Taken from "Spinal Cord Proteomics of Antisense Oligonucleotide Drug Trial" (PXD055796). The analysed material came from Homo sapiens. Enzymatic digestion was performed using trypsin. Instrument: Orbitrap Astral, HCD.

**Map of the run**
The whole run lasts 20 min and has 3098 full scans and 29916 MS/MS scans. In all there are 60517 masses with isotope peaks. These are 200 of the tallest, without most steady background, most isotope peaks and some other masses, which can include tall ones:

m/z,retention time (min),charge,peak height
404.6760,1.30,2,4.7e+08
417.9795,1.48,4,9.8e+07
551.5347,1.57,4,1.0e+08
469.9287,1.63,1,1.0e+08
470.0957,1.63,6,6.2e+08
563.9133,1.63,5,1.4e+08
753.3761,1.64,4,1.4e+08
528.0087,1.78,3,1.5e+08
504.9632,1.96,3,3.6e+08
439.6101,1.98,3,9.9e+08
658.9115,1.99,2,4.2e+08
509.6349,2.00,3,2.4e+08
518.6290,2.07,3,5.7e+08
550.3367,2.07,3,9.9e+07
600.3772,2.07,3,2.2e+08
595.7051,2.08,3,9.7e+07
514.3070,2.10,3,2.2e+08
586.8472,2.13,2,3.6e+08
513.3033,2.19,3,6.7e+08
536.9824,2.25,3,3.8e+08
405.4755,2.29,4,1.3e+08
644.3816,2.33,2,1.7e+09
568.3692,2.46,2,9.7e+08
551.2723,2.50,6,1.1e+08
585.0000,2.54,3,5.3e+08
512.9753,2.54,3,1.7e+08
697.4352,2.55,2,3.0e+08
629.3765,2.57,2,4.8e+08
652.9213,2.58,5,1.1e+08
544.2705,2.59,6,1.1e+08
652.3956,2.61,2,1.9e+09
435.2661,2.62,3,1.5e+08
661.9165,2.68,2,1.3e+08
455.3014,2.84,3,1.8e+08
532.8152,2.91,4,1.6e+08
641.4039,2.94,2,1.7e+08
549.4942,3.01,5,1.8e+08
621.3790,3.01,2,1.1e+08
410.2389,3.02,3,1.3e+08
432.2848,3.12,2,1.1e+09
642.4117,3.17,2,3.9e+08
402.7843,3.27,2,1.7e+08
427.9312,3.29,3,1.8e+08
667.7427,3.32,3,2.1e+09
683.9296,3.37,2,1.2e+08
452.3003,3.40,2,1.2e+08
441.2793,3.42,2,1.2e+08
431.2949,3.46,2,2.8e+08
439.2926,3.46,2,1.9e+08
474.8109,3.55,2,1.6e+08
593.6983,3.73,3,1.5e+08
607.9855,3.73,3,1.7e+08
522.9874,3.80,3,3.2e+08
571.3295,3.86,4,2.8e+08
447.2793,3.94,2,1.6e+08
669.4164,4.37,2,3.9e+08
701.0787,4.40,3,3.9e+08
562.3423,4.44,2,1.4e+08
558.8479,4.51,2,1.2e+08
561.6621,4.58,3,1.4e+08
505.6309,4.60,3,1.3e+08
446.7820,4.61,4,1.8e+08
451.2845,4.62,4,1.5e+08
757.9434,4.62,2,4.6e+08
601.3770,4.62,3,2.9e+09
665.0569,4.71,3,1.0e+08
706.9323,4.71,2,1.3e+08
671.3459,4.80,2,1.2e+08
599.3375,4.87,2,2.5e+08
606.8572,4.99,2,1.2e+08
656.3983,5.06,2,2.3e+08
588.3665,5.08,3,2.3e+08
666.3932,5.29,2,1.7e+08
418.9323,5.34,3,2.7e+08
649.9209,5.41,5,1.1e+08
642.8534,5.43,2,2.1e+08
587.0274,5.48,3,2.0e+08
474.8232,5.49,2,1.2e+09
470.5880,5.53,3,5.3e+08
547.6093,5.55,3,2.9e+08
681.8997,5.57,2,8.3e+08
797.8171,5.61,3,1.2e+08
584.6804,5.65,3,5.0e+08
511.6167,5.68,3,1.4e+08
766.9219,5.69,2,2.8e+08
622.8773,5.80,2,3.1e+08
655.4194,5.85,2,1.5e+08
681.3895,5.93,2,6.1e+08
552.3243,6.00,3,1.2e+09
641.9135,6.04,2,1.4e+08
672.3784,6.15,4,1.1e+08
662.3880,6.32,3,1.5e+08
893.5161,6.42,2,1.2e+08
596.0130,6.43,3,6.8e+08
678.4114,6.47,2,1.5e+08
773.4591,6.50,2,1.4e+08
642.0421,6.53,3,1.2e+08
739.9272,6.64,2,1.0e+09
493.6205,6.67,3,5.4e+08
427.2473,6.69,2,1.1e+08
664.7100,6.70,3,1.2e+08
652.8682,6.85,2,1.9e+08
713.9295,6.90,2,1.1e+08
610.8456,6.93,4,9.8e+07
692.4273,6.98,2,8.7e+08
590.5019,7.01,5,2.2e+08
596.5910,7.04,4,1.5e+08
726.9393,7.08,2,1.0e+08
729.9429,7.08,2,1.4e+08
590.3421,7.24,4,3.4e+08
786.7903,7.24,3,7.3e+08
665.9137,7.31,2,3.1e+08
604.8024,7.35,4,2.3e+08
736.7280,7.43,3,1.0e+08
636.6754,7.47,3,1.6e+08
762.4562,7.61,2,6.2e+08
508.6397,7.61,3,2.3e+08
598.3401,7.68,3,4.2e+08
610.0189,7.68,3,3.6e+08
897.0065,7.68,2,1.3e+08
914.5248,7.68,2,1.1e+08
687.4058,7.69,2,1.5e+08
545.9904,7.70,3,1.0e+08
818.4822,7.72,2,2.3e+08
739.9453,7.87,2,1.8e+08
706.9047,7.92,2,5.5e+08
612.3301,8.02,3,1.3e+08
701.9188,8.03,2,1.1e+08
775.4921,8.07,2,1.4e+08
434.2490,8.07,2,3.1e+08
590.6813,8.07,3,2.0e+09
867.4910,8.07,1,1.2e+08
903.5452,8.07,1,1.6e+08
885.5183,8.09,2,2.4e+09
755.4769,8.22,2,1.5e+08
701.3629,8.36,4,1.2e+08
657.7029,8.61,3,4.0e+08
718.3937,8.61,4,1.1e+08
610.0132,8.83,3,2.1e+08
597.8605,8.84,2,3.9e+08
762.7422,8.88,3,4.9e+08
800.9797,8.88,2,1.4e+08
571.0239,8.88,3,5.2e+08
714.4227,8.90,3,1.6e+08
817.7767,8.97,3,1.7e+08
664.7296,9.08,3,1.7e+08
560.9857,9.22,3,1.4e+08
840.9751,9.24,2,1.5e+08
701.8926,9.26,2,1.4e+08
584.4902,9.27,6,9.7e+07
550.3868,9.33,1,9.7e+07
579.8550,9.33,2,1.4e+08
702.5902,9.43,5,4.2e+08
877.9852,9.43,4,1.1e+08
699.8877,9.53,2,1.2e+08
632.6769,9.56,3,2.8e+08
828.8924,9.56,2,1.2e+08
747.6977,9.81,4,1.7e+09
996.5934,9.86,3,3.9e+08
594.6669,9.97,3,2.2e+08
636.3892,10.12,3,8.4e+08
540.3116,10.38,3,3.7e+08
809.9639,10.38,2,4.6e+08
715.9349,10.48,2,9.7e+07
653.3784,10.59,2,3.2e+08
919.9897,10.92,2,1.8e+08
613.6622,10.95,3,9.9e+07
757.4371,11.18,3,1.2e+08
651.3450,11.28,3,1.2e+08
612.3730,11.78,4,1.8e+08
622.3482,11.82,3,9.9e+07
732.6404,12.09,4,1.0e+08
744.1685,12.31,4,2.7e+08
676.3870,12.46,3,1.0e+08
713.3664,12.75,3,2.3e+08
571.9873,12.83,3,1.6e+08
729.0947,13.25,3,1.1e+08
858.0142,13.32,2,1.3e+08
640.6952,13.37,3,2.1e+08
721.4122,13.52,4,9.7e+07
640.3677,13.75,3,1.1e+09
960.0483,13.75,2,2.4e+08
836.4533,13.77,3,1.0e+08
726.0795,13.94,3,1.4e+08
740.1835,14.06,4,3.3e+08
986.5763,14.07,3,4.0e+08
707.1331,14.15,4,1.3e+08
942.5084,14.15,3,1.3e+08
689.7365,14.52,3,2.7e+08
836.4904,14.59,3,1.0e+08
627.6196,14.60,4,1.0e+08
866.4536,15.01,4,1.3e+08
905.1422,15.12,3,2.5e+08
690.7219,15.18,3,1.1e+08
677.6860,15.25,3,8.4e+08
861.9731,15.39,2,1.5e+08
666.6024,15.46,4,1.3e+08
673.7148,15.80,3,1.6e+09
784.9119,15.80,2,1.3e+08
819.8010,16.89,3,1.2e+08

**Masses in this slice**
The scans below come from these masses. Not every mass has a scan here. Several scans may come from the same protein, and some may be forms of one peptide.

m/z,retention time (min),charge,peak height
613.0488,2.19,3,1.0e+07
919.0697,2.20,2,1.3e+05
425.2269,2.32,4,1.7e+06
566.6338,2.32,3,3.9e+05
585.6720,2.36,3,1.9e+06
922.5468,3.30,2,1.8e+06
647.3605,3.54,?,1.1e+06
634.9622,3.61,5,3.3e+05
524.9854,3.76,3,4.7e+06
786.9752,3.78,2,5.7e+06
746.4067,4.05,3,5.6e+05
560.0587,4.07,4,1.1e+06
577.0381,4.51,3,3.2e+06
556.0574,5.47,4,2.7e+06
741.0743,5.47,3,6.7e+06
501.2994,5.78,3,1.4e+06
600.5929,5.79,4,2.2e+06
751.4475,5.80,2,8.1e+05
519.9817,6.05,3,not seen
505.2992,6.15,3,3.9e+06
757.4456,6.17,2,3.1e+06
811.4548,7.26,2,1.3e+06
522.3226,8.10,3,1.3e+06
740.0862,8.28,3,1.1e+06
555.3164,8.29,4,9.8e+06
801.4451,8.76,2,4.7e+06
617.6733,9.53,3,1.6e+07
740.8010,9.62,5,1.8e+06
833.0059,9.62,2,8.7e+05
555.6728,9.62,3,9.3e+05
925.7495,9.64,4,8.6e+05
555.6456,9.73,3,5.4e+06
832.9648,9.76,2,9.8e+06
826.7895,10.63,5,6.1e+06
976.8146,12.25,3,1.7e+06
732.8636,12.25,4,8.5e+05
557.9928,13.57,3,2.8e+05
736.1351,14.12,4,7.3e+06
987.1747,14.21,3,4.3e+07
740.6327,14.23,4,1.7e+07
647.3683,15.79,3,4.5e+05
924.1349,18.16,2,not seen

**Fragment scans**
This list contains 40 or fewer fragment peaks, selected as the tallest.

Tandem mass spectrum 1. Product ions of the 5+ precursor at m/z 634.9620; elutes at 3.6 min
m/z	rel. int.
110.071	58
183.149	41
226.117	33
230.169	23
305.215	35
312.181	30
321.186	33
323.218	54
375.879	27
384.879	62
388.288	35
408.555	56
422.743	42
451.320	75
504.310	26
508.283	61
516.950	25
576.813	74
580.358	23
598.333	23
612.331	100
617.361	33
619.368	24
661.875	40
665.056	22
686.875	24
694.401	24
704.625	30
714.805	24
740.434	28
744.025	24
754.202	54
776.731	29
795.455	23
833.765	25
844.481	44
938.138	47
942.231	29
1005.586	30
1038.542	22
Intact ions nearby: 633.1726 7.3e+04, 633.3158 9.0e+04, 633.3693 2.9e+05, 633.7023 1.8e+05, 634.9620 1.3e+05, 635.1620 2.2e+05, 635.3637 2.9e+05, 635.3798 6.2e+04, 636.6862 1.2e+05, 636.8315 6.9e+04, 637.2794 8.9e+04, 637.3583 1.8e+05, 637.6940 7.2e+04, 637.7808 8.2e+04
Best candidate: [TMTpro]-AQHVFQHAVPQEGK[TMTpro]PITNQ[Deamidated]K[TMTpro]
Match confidence: probable
Next best: [TMTpro]-AQHVFQHAVPQEGK[TMTpro]PITN[Deamidated]QK[TMTpro] - unlikely
Annotation (first sequence):
b8^2 612.331
y1 451.320
b7^2 576.813
b7^3 384.879
b6^2 508.283
imm(H) 110.071
b8^3 408.555
int. PQEGK[TMTpro] 844.481
b9^2 661.875
tag ion 305.215
int. PQ 226.117
b3^2 321.186
y6 1005.586
b3-H2O^2 312.181
b4 740.434
b2 504.310
y3 694.401
int. EGK[TMTpro] 619.368
y4 795.455
y2 580.358

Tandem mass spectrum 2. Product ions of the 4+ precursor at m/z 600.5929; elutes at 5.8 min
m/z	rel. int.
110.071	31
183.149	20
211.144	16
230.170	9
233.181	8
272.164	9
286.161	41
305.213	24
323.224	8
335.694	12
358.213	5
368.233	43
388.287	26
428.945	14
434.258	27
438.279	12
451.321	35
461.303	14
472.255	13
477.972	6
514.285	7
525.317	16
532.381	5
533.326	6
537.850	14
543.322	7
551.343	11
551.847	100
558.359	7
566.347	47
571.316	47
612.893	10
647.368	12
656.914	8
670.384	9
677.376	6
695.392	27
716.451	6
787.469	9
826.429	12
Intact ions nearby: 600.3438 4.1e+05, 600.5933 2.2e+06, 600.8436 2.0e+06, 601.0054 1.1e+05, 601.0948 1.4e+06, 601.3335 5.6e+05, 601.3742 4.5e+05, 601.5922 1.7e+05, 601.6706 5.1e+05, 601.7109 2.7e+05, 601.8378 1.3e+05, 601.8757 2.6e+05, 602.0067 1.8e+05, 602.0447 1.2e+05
Best candidate: [TMTpro]-EHVK[TMTpro]PLFNMEDK[TMTpro]
Match confidence: confident
Annotation:
b4^2 551.847
b2 571.316
y2 566.347
b4^3 368.233
b2^2 286.161
y1 451.321
imm(H) 110.071
b1 434.258
y3 695.392
tag ion 305.213
int. PL-CO 183.149
int. PL 211.144
b8^3 525.317
int. PLFN 472.255
y4 826.429
b3^2 335.694
b6^3 438.279
b3 670.384
b8^2 787.469
b6^2 656.914
a2 543.322
y3-H2O 677.376
int. PLF 358.213
int. VK[TMTpro] 532.381

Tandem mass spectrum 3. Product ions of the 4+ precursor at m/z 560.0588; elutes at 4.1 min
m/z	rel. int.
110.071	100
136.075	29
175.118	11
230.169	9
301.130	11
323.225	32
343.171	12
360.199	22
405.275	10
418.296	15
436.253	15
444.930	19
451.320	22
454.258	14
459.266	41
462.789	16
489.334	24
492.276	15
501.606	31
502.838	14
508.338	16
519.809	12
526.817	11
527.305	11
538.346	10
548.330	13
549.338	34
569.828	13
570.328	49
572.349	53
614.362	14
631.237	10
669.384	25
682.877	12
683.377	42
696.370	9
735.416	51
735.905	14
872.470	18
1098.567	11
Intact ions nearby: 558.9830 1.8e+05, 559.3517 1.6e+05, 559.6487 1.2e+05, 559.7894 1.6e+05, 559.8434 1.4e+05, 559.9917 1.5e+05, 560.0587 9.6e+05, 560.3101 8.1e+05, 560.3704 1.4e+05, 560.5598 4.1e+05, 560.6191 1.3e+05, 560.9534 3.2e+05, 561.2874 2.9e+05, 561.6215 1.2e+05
Best candidate: [TMTpro]-MLM[Oxidation]AAGDK[TMTpro]DGDGK[TMTpro]
Match confidence: probable
Annotation:
b2 549.338
y1 451.320
y2 508.338
b1 436.253
y6^2 614.362
y9^2 735.905
b3 696.370

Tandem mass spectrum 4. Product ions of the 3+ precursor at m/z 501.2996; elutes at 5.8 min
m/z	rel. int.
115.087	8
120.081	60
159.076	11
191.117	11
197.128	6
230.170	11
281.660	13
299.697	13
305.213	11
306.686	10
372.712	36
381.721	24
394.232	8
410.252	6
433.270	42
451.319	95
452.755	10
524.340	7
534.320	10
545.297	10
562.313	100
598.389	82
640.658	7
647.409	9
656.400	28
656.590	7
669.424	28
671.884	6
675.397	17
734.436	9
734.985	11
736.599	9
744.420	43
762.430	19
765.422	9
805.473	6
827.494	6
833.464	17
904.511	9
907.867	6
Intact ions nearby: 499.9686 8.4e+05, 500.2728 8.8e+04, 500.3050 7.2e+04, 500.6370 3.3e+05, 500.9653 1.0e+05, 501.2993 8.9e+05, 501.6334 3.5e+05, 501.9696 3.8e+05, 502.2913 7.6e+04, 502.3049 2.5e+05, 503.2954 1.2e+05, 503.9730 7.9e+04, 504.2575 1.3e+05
Best candidate: [TMTpro]-QEISAAFK[TMTpro]
Match confidence: confident
Annotation:
b2 562.313
y1 451.319
y2 598.389
imm(F) 120.081
b4-H2O 744.420
b1 433.270
y3 669.424
b4 762.430
b3 675.397
b5 833.464
y2^2 299.697
tag ion 305.213
int. SA 159.076
a2 534.320
b6 904.511
a4 734.436
a3 647.409
a5 805.473
y5 827.494

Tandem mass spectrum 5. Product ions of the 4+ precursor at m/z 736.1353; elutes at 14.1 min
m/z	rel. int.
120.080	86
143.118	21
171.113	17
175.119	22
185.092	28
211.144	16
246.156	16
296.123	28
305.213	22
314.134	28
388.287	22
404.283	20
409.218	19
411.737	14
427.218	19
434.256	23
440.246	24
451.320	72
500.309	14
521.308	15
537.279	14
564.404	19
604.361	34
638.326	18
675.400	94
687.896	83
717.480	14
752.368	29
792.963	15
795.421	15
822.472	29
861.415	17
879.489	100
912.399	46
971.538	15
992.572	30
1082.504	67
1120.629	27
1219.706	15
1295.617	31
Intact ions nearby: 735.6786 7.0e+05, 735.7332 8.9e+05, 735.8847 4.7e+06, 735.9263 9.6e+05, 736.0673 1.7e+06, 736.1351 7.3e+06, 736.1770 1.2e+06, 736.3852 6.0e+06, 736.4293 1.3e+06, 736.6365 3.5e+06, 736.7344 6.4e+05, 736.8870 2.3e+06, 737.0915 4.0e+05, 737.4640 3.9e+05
Best candidate: [TMTpro]-ELGAFGLQVPSELGGVGLC[Carbamidomethyl]NTQYAR picked at isotope +1
Match confidence: confident
Annotation:
b6 879.489
b4 675.400
imm(F) 120.080
y9 1082.504
y7 912.399
b3 604.361
y12 1295.617
b7 992.572
y6 752.368
b5 822.472
int. PSE 314.134
int. PSE-H2O 296.123
int. PS 185.092
b8 1120.629
b1 434.256
y1 175.119
tag ion 305.213
int. LG-CO 143.118
int. PSEL 427.218
y3 409.218
y5 638.326
y16^2 861.415
int. LG 171.113
y2 246.156
b9 1219.706
y4 537.279

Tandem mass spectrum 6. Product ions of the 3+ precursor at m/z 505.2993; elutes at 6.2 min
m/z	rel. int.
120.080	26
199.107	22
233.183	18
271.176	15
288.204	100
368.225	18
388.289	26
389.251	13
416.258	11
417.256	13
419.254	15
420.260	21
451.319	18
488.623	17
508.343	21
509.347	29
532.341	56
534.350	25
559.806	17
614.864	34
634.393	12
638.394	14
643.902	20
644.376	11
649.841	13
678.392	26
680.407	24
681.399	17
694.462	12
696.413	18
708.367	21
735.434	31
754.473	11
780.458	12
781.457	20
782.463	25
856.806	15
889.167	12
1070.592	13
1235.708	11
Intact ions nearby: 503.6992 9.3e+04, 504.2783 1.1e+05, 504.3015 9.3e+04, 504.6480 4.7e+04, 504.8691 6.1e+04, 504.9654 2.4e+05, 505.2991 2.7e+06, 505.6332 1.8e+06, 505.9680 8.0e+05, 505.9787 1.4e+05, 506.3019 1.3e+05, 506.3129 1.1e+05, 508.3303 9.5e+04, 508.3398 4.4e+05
Best candidate: [TMTpro]-NIFTPEGK[TMTpro]
Match confidence: confident
Annotation:
b2 532.341
imm(F) 120.080
y2 508.343
y1 451.319
b1 419.254
b4 780.458

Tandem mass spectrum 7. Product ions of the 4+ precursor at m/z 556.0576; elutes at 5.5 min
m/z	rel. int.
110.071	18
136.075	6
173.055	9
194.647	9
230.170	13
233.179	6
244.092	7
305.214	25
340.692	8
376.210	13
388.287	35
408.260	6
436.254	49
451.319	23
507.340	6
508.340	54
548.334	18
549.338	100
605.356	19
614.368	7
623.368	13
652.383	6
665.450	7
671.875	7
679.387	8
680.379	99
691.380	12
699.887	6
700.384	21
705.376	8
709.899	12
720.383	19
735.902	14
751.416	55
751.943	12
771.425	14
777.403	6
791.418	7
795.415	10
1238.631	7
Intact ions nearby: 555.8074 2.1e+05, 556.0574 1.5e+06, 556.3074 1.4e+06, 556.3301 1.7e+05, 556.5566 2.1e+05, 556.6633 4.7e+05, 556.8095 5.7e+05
Relative to scan 3, the neutral mass is about 16.00 Da lighter. The peaks in common include scan 3's b1, b2, y1, y2, y6^2 and y9^2. Moved by the same mass: that scan's b3 to 680.379.
Best candidate: [TMTpro]-MLMAAGDK[TMTpro]DGDGK[TMTpro]
Match confidence: confident
Annotation:
b2 549.338
b3 680.379
b4 751.416
y2 508.340
b1 436.254
tag ion 305.214
y1 451.319
y8^2 700.384
int. GDK[TMTpro]D 720.383
y3-H2O 605.356
int. DK[TMTpro] 548.334
b9^2 771.425
y9^2 735.902
y3 623.368
y8-H2O^2 691.380
y5 795.415
int. GD 173.055
b10-NH3^2 791.418
y7^2 671.875
y6^2 614.368
int. AGD 244.092
y5-H2O 777.403
a3 652.383
a1 408.260

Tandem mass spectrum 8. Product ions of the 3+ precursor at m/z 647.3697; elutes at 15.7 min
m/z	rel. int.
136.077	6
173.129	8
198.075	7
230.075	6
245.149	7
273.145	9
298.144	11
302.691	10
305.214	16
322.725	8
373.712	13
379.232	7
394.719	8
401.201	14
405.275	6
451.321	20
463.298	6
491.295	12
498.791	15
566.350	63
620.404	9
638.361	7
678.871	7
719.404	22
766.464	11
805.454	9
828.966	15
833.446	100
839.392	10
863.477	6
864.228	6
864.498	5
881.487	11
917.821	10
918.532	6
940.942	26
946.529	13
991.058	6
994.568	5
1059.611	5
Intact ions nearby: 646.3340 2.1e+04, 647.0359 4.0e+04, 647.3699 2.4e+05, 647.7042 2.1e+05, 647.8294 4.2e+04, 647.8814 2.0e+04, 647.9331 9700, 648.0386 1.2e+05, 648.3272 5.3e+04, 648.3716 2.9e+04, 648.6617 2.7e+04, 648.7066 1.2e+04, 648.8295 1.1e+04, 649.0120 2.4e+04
Best candidate: [TMTpro]-WLDNILDSLDK[TMTpro]
Match confidence: confident
Annotation:
b4 833.446
y2 566.350
b3 719.404
y1 451.321
tag ion 305.214
b5 946.529
b1 491.295
y5 881.487
y4 766.464
a4 805.454
int. DN 230.075
a5 918.532
a1 463.298
y5-H2O 863.477
b6 1059.611
y6 994.568

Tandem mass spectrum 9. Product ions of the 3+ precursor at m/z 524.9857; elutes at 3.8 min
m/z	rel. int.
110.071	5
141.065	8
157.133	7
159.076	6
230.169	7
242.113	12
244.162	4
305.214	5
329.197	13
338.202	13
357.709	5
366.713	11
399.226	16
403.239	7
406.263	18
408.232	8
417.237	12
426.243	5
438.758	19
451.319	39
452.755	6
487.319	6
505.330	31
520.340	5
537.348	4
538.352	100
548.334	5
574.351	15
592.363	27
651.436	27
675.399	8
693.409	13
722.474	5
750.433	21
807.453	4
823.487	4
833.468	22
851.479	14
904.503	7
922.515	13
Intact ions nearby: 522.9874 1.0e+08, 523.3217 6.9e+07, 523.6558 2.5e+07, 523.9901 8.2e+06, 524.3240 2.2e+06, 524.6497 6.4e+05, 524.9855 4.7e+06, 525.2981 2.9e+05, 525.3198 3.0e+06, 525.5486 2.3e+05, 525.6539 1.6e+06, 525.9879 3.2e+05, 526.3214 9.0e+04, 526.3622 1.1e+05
Best candidate: [TMTpro]-TVSTGTALSK[TMTpro]
Match confidence: confident
Annotation:
y2 538.352
y1 451.319
b2 505.330
b3 592.363
y3 651.436
b6-H2O 833.468
b5 750.433
b1 406.263
b3-H2O 574.351
b6 851.479
b4 693.409
b7 922.515
b4-H2O 675.399
int. TG-H2O 141.065
b7-H2O 904.503
b2-H2O 487.319
int. TG 159.076
tag ion 305.214
y4 722.474
y2-H2O 520.340
a6 823.487

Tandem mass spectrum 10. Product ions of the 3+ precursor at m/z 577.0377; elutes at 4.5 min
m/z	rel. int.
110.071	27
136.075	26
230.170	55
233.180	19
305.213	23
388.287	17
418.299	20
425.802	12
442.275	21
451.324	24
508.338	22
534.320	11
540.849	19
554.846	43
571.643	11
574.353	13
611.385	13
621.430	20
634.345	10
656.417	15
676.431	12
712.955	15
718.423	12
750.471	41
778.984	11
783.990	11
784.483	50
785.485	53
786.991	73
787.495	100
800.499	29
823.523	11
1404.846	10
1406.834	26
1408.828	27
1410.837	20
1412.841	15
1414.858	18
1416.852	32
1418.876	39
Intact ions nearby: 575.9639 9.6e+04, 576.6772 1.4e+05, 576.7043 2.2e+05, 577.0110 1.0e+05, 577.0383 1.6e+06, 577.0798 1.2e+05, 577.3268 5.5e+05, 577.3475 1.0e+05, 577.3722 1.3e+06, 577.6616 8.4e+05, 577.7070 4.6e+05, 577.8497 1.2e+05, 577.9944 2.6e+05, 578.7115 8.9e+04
Best candidate: [TMTpro]-LK[TMTpro]EELGK[TMTpro]
Match confidence: likely
Next best: [TMTpro]-LK[TMTpro]EEIGK[TMTpro] - unlikely
Annotation (first sequence):
b4^2 554.846
y4 750.471
y1 451.324
tag ion 305.213
y2 508.338
y3 621.430
b1 418.299
y6^2 656.417
b5^2 611.385
b2^2 425.802

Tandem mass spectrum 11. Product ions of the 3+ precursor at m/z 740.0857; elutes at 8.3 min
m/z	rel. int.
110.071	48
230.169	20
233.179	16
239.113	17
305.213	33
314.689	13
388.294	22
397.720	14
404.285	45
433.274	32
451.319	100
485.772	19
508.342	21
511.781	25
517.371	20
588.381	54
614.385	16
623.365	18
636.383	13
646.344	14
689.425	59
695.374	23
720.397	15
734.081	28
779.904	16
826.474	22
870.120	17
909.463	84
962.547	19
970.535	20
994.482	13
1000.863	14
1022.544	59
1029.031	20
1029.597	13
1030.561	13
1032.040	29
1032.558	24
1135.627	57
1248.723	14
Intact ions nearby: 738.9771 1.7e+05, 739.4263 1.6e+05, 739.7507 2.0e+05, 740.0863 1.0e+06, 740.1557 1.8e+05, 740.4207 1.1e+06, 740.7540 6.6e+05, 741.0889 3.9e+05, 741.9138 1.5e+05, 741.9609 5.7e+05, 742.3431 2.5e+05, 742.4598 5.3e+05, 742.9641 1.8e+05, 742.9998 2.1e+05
Best candidate: [TMTpro]-QFDVDILISGHTHK[TMTpro]
Match confidence: confident
Annotation:
y1 451.319
b5 909.463
y3 689.425
b6 1022.544
b7 1135.627
y2 588.381
imm(H) 110.071
tag ion 305.213
b1 433.274
p-H2O^3 734.081
b3 695.374
y4 826.474
y6 970.535
y6^2 485.772
int. HT 239.113
b8 1248.723

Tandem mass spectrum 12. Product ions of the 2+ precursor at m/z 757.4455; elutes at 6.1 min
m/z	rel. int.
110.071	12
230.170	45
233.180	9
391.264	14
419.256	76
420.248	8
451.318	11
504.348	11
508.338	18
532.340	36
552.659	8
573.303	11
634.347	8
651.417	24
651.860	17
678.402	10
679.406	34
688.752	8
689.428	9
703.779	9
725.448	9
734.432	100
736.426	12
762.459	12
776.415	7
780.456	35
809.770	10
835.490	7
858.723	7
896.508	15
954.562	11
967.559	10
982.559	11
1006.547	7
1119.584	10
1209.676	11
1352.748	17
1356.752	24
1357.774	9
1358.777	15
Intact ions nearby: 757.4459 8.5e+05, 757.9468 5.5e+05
The same neutral mass as scan 6, in a different charge state and at about the same time. The peaks in common include scan 6's b1, b2, b4, y1 and y2.
Best candidate: [TMTpro]-NIFTPEGK[TMTpro]
Match confidence: confident
Annotation:
y4 734.432
b1 419.256
b2 532.340
b4 780.456
b3 679.406
a3 651.417
y2 508.338
a1 391.264
a2 504.348
y6 982.559
y1 451.318
b6 1006.547
y5 835.490

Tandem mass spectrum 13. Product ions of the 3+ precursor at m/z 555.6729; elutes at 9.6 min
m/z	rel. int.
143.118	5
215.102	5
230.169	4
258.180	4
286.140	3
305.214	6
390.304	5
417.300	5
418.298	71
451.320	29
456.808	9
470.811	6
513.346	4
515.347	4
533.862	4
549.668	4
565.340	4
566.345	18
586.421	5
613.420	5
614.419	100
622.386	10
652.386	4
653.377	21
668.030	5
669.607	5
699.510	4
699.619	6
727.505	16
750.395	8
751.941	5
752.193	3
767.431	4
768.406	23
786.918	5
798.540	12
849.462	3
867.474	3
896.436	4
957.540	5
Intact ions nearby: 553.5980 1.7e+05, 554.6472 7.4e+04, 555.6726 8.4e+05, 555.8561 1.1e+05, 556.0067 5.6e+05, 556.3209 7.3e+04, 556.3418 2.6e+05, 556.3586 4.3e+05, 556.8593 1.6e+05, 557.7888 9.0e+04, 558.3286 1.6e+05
Best candidate: [TMTpro]-IPVIAVDSDK[TMTpro]
Match confidence: confident
Annotation:
b3 614.419
b1 418.298
y1 451.320
y4 768.406
y3 653.377
y2 566.345
b4 727.505
b5 798.540
y4-H2O 750.395
tag ion 305.214
int. VD 215.102
a1 390.304
a3 586.421
a4 699.510
p-H2O^3 549.668
b2 515.347
y5-H2O 849.462
y5 867.474
int. AVD 286.140

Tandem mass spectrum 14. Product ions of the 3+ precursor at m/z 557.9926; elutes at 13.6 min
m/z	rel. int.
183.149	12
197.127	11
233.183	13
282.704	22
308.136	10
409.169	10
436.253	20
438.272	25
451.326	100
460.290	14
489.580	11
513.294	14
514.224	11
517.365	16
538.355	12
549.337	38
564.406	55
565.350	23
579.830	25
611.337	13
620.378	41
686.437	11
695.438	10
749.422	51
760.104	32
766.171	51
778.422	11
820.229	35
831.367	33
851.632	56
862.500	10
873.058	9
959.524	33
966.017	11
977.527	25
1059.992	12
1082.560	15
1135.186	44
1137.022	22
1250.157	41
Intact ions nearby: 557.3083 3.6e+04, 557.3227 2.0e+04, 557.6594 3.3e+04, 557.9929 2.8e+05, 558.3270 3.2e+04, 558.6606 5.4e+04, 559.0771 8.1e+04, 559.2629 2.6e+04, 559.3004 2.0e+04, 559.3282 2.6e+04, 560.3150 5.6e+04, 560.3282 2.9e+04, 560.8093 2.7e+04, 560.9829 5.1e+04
Best candidate: [TMTpro]-MLAELDMLK[TMTpro]
Match confidence: confident
Annotation:
y1 451.326
y2 564.406
b4 749.422
b3 620.378
b2 549.337
b6-H2O 959.524
b6 977.527
y2^2 282.704
b1 436.253
b5 862.500
y3 695.438

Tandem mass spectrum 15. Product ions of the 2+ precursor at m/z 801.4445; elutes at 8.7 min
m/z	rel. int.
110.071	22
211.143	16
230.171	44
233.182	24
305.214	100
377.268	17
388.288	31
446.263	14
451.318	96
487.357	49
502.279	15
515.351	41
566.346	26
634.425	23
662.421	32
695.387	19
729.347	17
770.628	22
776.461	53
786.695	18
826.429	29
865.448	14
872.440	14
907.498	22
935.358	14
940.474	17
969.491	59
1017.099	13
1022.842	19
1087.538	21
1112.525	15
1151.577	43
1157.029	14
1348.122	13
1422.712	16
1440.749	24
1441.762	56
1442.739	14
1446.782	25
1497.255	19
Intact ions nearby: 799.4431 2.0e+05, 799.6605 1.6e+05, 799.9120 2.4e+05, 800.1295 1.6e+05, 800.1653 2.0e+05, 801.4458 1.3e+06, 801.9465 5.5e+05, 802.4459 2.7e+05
Compared with scan 2, this peptide measures about 797.47 Da lighter. The peaks in common include scan 2's y1, y2, y3 and y4.
Best candidate: [TMTpro]-PLFNMEDK[TMTpro]
Match confidence: confident
Annotation:
tag ion 305.214
y1 451.318
b4 776.461
a2 487.357
b7 1151.577
b2 515.351
b3 662.421
y4 826.429
y2 566.346
a3 634.425
b5 907.498
y6 1087.538
y3 695.387
y5 940.474

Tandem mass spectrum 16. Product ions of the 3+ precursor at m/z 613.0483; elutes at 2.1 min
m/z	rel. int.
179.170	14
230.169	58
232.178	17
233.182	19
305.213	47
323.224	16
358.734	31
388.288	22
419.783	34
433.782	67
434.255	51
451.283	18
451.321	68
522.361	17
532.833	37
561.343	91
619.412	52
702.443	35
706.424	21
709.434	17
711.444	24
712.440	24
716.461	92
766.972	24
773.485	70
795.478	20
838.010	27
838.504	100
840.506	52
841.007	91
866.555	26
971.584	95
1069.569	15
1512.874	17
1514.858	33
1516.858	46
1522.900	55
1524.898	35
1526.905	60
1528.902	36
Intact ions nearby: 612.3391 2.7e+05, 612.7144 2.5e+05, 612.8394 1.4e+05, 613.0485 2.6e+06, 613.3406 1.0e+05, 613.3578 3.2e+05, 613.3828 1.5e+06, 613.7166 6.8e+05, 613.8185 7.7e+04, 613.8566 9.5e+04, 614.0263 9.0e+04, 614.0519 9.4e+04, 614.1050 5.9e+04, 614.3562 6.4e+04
Best candidate: [TMTpro]-EK[TMTpro]PTGPPAK[TMTpro]
Match confidence: confident
Annotation:
y7 971.584
y4 716.461
b5^2 561.343
y5 773.485
y1 451.321
b2^2 433.782
y3 619.412
b1 434.255
tag ion 305.213
b4^2 532.833
y8^2 702.443
y4^2 358.734
b2 866.555
y2 522.361

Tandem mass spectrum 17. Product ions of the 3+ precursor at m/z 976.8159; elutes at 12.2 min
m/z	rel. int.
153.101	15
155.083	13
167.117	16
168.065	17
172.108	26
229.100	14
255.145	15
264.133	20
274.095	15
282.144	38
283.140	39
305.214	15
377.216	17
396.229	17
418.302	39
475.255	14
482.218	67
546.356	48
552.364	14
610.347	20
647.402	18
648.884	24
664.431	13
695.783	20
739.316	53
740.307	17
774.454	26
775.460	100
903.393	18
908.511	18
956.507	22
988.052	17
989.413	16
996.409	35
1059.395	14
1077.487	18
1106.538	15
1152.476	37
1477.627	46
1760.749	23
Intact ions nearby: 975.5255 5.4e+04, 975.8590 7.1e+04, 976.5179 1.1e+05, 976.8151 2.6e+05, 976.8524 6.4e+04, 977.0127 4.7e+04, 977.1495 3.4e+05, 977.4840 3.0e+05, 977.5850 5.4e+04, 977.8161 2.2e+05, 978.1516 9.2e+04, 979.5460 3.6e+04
Best candidate: [TMTpro]-LQTQPPSLPGQPPMYSGTFDC[Carbamidomethyl]FR
Match confidence: probable
Annotation:
b4 775.460
y3 482.218
y12^2 739.316
b2 546.356
y12 1477.627
b1 418.302
int. PGQ 283.140
int. PPS 282.144
y9 1152.476
int. PPS-H2O 264.133
b3 647.402
y19^2 1077.487
y8 989.413
tag ion 305.214
int. PM 229.100
int. PG 155.083

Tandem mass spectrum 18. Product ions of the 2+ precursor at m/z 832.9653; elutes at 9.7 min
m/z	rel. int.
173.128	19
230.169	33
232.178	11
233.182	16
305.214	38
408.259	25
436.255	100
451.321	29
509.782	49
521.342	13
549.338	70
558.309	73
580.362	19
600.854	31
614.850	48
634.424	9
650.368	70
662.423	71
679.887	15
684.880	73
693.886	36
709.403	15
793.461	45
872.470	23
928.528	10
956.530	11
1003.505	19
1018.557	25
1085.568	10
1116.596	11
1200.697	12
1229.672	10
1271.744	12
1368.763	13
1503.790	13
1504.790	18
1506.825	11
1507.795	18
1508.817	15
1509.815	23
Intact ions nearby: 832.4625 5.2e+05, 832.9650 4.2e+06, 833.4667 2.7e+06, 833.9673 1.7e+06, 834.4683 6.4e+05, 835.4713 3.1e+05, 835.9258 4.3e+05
Best candidate: [TMTpro]-MILMYEEK[TMTpro]
Match confidence: confident
Annotation:
b1 436.255
b3 662.423
b2 549.338
b4 793.461
tag ion 305.214
y1 451.321
a1 408.259
y4 872.470
y2 580.362
y5 1003.505
y3 709.403
a2 521.342
y6 1116.596
b5 956.530
y7 1229.672
b6 1085.568
a5 928.528
a3 634.424

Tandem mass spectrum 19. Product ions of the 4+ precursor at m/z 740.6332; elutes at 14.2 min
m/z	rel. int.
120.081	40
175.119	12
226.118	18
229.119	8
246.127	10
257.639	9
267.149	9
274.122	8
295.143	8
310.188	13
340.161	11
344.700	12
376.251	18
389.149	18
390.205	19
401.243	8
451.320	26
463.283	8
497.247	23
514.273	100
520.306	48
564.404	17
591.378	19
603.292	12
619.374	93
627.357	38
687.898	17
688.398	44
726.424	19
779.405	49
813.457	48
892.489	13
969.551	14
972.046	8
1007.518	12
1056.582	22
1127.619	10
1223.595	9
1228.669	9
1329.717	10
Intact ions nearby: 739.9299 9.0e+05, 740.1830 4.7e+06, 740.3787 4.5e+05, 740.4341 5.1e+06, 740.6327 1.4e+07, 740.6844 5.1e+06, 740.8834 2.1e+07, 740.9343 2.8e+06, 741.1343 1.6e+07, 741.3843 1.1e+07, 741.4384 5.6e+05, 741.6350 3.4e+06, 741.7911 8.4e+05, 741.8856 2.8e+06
Best candidate: [TMTpro]-ASGVC[Carbamidomethyl]IDSEFFLTTASGVSVLPQNR
Match confidence: confident
Annotation:
y4 514.273
b4 619.374
b5 779.405
b3 520.306
y7 813.457
imm(F) 120.081
y5 627.357
y4-NH3 497.247
y10 1056.582
a4 591.378
y6 726.424
int. PQ 226.118
int. C[Carbamidomethyl]ID 389.149
b1 376.251
y9 969.551
b6 892.489
y1 175.119
b7 1007.518
int. PQN 340.161
y13 1329.717
y11 1127.619
int. C[Carbamidomethyl]I-CO 246.127
y4^2 257.639
y12 1228.669
b9 1223.595
int. FF-CO 267.149
int. ID 229.119
int. FF 295.143
int. C[Carbamidomethyl]I 274.122
b2 463.283

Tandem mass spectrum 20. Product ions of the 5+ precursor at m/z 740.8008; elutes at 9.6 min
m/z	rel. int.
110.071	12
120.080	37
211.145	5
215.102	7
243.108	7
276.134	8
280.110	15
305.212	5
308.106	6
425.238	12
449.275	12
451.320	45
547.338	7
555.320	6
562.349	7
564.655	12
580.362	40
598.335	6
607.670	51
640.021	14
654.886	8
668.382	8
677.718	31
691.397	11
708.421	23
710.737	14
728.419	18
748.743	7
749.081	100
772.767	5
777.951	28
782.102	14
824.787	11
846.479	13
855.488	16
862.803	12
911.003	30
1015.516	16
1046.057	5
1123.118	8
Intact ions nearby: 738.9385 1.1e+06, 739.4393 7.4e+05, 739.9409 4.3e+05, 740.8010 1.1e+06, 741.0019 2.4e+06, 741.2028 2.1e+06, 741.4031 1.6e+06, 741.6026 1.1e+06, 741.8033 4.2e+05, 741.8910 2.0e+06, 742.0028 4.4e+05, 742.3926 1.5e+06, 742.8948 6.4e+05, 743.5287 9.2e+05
Best candidate: [TMTpro]-C[Carbamidomethyl]K[TMTpro]PVNTFVHEPLVDVQNVC[Carbamidomethyl]FQEK[TMTpro]
Match confidence: confident
Annotation:
b14^3 749.081
b10^3 607.670
y1 451.320
y2 580.362
imm(F) 120.080
b12^3 677.718
b10^2 911.003
b8^2 777.951
y3 708.421
b7^2 728.419
y4 855.488
y5 1015.516
int. C[Carbamidomethyl]F-CO 280.110
b13^3 710.737
b15^3 782.102
b11^3 640.021
b9^2 846.479
imm(H) 110.071
b9^3 564.655
int. PLVD 425.238
b17^3 862.803
b2^2 449.275
y3-NH3 691.397
b16^3 824.787
b6^2 654.886
int. FQ 276.134
b14^2 1123.118
int. QN 243.108
y2-H2O 562.349
b4^2 547.338
int. VD 215.102
int. C[Carbamidomethyl]F 308.106
tag ion 305.212
int. PL 211.145

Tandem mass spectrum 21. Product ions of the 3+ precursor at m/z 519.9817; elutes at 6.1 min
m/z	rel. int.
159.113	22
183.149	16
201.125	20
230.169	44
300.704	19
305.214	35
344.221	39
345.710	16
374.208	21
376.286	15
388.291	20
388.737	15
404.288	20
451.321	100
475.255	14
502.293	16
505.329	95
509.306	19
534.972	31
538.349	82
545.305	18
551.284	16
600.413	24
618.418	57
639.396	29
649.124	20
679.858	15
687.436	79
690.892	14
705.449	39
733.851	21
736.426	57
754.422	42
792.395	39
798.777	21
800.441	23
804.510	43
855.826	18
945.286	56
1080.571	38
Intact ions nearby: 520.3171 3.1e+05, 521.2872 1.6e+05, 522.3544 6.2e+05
Best candidate: [TMTpro]-VTISVDTSK[TMTpro]
Match confidence: confident
Annotation:
y1 451.321
b2 505.329
y2 538.349
b4-H2O 687.436
y4-H2O 736.426
b3 618.418
b5 804.510
y4 754.422
b4 705.449
tag ion 305.214
y3 639.396
b3-H2O 600.413
b1 404.288
int. IS 201.125
a1 376.286

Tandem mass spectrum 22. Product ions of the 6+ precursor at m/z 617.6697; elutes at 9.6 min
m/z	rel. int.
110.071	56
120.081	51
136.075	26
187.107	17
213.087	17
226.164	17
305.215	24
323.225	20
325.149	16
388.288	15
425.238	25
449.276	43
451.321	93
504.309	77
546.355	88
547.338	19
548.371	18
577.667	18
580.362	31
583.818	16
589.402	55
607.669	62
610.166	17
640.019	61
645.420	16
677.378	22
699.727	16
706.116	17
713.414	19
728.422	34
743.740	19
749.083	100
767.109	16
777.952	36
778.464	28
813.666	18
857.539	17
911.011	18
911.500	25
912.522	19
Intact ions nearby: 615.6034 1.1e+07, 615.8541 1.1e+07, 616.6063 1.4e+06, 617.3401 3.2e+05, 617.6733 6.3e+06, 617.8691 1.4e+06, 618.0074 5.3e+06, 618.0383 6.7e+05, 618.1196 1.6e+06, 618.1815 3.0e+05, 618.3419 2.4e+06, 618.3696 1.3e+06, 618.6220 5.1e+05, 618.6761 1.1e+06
Best candidate: [TMTpro]-C[Carbamidomethyl]K[TMTpro]PVNTFVHEPLVDVQNVC[Carbamidomethyl]FQEK[TMTpro] picked at isotope +1
Match confidence: probable
Annotation:
b14^3 749.083
y1 451.321
b10^3 607.669
b11^3 640.019
imm(H) 110.071
imm(F) 120.081
b2^2 449.276
b8^2 777.952
b7^2 728.422
y2 580.362
int. PLVD 425.238
tag ion 305.215
b4^2 547.338
b10^2 911.011
y1^2 226.164

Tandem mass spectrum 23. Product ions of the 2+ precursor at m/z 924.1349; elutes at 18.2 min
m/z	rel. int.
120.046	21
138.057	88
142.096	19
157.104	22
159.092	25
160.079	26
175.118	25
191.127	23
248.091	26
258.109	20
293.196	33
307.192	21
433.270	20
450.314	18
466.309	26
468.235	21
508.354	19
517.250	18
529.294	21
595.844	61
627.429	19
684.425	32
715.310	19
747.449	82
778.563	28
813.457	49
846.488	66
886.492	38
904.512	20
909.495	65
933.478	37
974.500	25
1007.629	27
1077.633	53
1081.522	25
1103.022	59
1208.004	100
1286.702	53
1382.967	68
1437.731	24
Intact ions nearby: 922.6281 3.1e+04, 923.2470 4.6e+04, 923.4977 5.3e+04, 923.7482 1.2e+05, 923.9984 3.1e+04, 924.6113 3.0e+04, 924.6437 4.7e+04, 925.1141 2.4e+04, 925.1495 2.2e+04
Best candidate: unknown

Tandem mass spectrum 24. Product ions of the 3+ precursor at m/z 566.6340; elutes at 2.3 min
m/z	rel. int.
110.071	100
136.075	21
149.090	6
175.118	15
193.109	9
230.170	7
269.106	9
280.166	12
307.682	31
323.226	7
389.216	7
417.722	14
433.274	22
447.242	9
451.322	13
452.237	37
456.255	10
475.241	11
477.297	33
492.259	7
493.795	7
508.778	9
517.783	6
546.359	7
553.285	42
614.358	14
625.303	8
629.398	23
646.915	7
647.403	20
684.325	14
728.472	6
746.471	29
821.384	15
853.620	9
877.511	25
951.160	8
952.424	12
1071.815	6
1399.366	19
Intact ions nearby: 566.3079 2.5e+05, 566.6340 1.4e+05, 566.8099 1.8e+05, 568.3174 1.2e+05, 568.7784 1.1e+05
Best candidate: [TMTpro]-QLTVMHMPGHSR
Match confidence: confident
Annotation:
imm(H) 110.071
y5 553.285
b4 746.471
b5 877.511
b3-H2O 629.398
b1 433.274
b3 647.403
y7 821.384
y1 175.118
y6 684.325
y8 952.424
int. MH 269.106
b2 546.359
b4-H2O 728.472

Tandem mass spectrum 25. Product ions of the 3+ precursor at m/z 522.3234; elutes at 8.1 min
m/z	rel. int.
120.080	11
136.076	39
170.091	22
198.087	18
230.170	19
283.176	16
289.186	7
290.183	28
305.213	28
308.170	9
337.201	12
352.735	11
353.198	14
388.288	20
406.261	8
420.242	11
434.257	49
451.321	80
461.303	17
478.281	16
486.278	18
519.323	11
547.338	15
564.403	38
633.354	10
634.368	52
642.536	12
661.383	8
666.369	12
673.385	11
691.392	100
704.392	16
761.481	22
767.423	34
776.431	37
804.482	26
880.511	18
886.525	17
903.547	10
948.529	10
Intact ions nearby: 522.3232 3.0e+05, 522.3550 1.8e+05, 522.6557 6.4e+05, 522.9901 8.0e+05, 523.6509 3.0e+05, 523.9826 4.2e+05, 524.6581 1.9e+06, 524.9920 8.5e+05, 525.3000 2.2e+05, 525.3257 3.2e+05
Best candidate: [TMTpro]-ELSGLGS[Dehydrated]ALK[TMTpro]
Match confidence: likely
Annotation:
b4 691.392
y1 451.321
b3 634.368
b1 434.257
y2 564.403
tag ion 305.213
b5 804.482
y5 761.481
int. GS[Dehydrated]A 198.087
b2 547.338
y4^2 352.735
b4-H2O 673.385
a1 406.261

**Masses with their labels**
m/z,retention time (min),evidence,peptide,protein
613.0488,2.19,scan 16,[TMTpro]-EK[TMTpro]PTGPPAK[TMTpro],AIF1
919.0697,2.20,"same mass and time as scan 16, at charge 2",[TMTpro]-EK[TMTpro]PTGPPAK[TMTpro],AIF1
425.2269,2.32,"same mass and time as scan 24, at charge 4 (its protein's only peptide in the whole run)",[TMTpro]-QLTVMHMPGHSR,MBLAC2 (rests on one peptide)
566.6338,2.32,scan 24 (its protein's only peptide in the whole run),[TMTpro]-QLTVMHMPGHSR,MBLAC2 (rests on one peptide)
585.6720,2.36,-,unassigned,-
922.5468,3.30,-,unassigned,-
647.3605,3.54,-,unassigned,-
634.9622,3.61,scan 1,[TMTpro]-AQHVFQHAVPQEGK[TMTpro]PITNQ[Deamidated]K[TMTpro] (site uncertain),BLMH
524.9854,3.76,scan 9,[TMTpro]-TVSTGTALSK[TMTpro],OPTN
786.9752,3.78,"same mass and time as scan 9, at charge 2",[TMTpro]-TVSTGTALSK[TMTpro],OPTN
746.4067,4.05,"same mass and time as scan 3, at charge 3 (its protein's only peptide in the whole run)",[TMTpro]-MLM[Oxidation]AAGDK[TMTpro]DGDGK[TMTpro],PVALB (rests on one peptide)
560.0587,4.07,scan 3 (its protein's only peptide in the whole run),[TMTpro]-MLM[Oxidation]AAGDK[TMTpro]DGDGK[TMTpro],PVALB (rests on one peptide)
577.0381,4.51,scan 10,[TMTpro]-LK[TMTpro]EELGK[TMTpro] (I or L uncertain),OPTN (or a close relative)
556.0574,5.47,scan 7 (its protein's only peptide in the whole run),[TMTpro]-MLMAAGDK[TMTpro]DGDGK[TMTpro],PVALB (rests on one peptide)
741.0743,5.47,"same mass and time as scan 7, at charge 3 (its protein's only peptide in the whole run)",[TMTpro]-MLMAAGDK[TMTpro]DGDGK[TMTpro],PVALB (rests on one peptide)
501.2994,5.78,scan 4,[TMTpro]-QEISAAFK[TMTpro],ANXA5
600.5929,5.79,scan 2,[TMTpro]-EHVK[TMTpro]PLFNMEDK[TMTpro],BLMH
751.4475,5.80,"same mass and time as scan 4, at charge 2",[TMTpro]-QEISAAFK[TMTpro],ANXA5
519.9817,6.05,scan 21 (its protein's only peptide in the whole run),[TMTpro]-VTISVDTSK[TMTpro],IGHV4-31 (or a close relative) (rests on one peptide)
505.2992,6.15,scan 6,[TMTpro]-NIFTPEGK[TMTpro],SLC25A20
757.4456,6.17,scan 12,[TMTpro]-NIFTPEGK[TMTpro],SLC25A20
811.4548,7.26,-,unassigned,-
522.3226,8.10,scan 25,[TMTpro]-ELSGLGS[Dehydrated]ALK[TMTpro] (uncertain),"ACADVL, if the peptide is right"
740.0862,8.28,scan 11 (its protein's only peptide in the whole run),[TMTpro]-QFDVDILISGHTHK[TMTpro],VPS29 (rests on one peptide)
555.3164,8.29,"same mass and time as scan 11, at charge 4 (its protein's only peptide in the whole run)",[TMTpro]-QFDVDILISGHTHK[TMTpro],VPS29 (rests on one peptide)
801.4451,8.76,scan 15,[TMTpro]-PLFNMEDK[TMTpro],BLMH
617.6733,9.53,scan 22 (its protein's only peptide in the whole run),[TMTpro]-C[Carbamidomethyl]K[TMTpro]PVNTFVHEPLVDVQNVC[Carbamidomethyl]FQEK[TMTpro] picked at isotope +1,RNASE1 (rests on one peptide)
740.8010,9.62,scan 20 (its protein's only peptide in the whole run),[TMTpro]-C[Carbamidomethyl]K[TMTpro]PVNTFVHEPLVDVQNVC[Carbamidomethyl]FQEK[TMTpro],RNASE1 (rests on one peptide)
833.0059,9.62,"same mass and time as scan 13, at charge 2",[TMTpro]-IPVIAVDSDK[TMTpro],EHHADH
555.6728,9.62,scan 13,[TMTpro]-IPVIAVDSDK[TMTpro],EHHADH
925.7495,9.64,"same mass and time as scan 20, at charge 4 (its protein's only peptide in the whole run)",[TMTpro]-C[Carbamidomethyl]K[TMTpro]PVNTFVHEPLVDVQNVC[Carbamidomethyl]FQEK[TMTpro],RNASE1 (rests on one peptide)
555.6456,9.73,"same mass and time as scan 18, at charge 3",[TMTpro]-MILMYEEK[TMTpro],AIF1
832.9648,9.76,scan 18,[TMTpro]-MILMYEEK[TMTpro],AIF1
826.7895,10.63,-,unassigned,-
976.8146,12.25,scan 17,[TMTpro]-LQTQPPSLPGQPPMYSGTFDC[Carbamidomethyl]FR,SLC25A20
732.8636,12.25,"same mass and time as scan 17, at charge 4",[TMTpro]-LQTQPPSLPGQPPMYSGTFDC[Carbamidomethyl]FR,SLC25A20
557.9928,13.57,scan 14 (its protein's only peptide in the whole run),[TMTpro]-MLAELDMLK[TMTpro],SNX13 (rests on one peptide)
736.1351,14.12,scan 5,[TMTpro]-ELGAFGLQVPSELGGVGLC[Carbamidomethyl]NTQYAR picked at isotope +1,ACADVL
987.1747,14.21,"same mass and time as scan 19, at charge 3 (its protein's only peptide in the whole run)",[TMTpro]-ASGVC[Carbamidomethyl]IDSEFFLTTASGVSVLPQNR,SCRN1 (rests on one peptide)
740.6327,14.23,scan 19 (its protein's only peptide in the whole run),[TMTpro]-ASGVC[Carbamidomethyl]IDSEFFLTTASGVSVLPQNR,SCRN1 (rests on one peptide)
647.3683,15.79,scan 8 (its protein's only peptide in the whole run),[TMTpro]-WLDNILDSLDK[TMTpro],FRYL (rests on one peptide)
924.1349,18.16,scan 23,unassigned,-

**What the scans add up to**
- Scans 1, 2 and 15: 3 peptides of Bleomycin hydrolase (BLMH, Q13867). These scans cover residues 49-68 and 256-267 of its 455 residues.
- Scans 6, 12 and 17: 2 peptides of Mitochondrial carnitine/acylcarnitine carrier protein (SLC25A20, O43772). These scans cover residues 38-60 and 195-202 of its 301 residues.
- Scans 9 and 10: 2 peptides of Optineurin (OPTN, Q96CV9). These scans cover residues 107-113 and 204-213 of its 577 residues. 1 of the peptides could also come from a close relative.
- Scans 16 and 18: 2 peptides of Allograft inflammatory factor 1 (AIF1, P55008). These scans cover residues 120-127 and 132-140 of its 147 residues.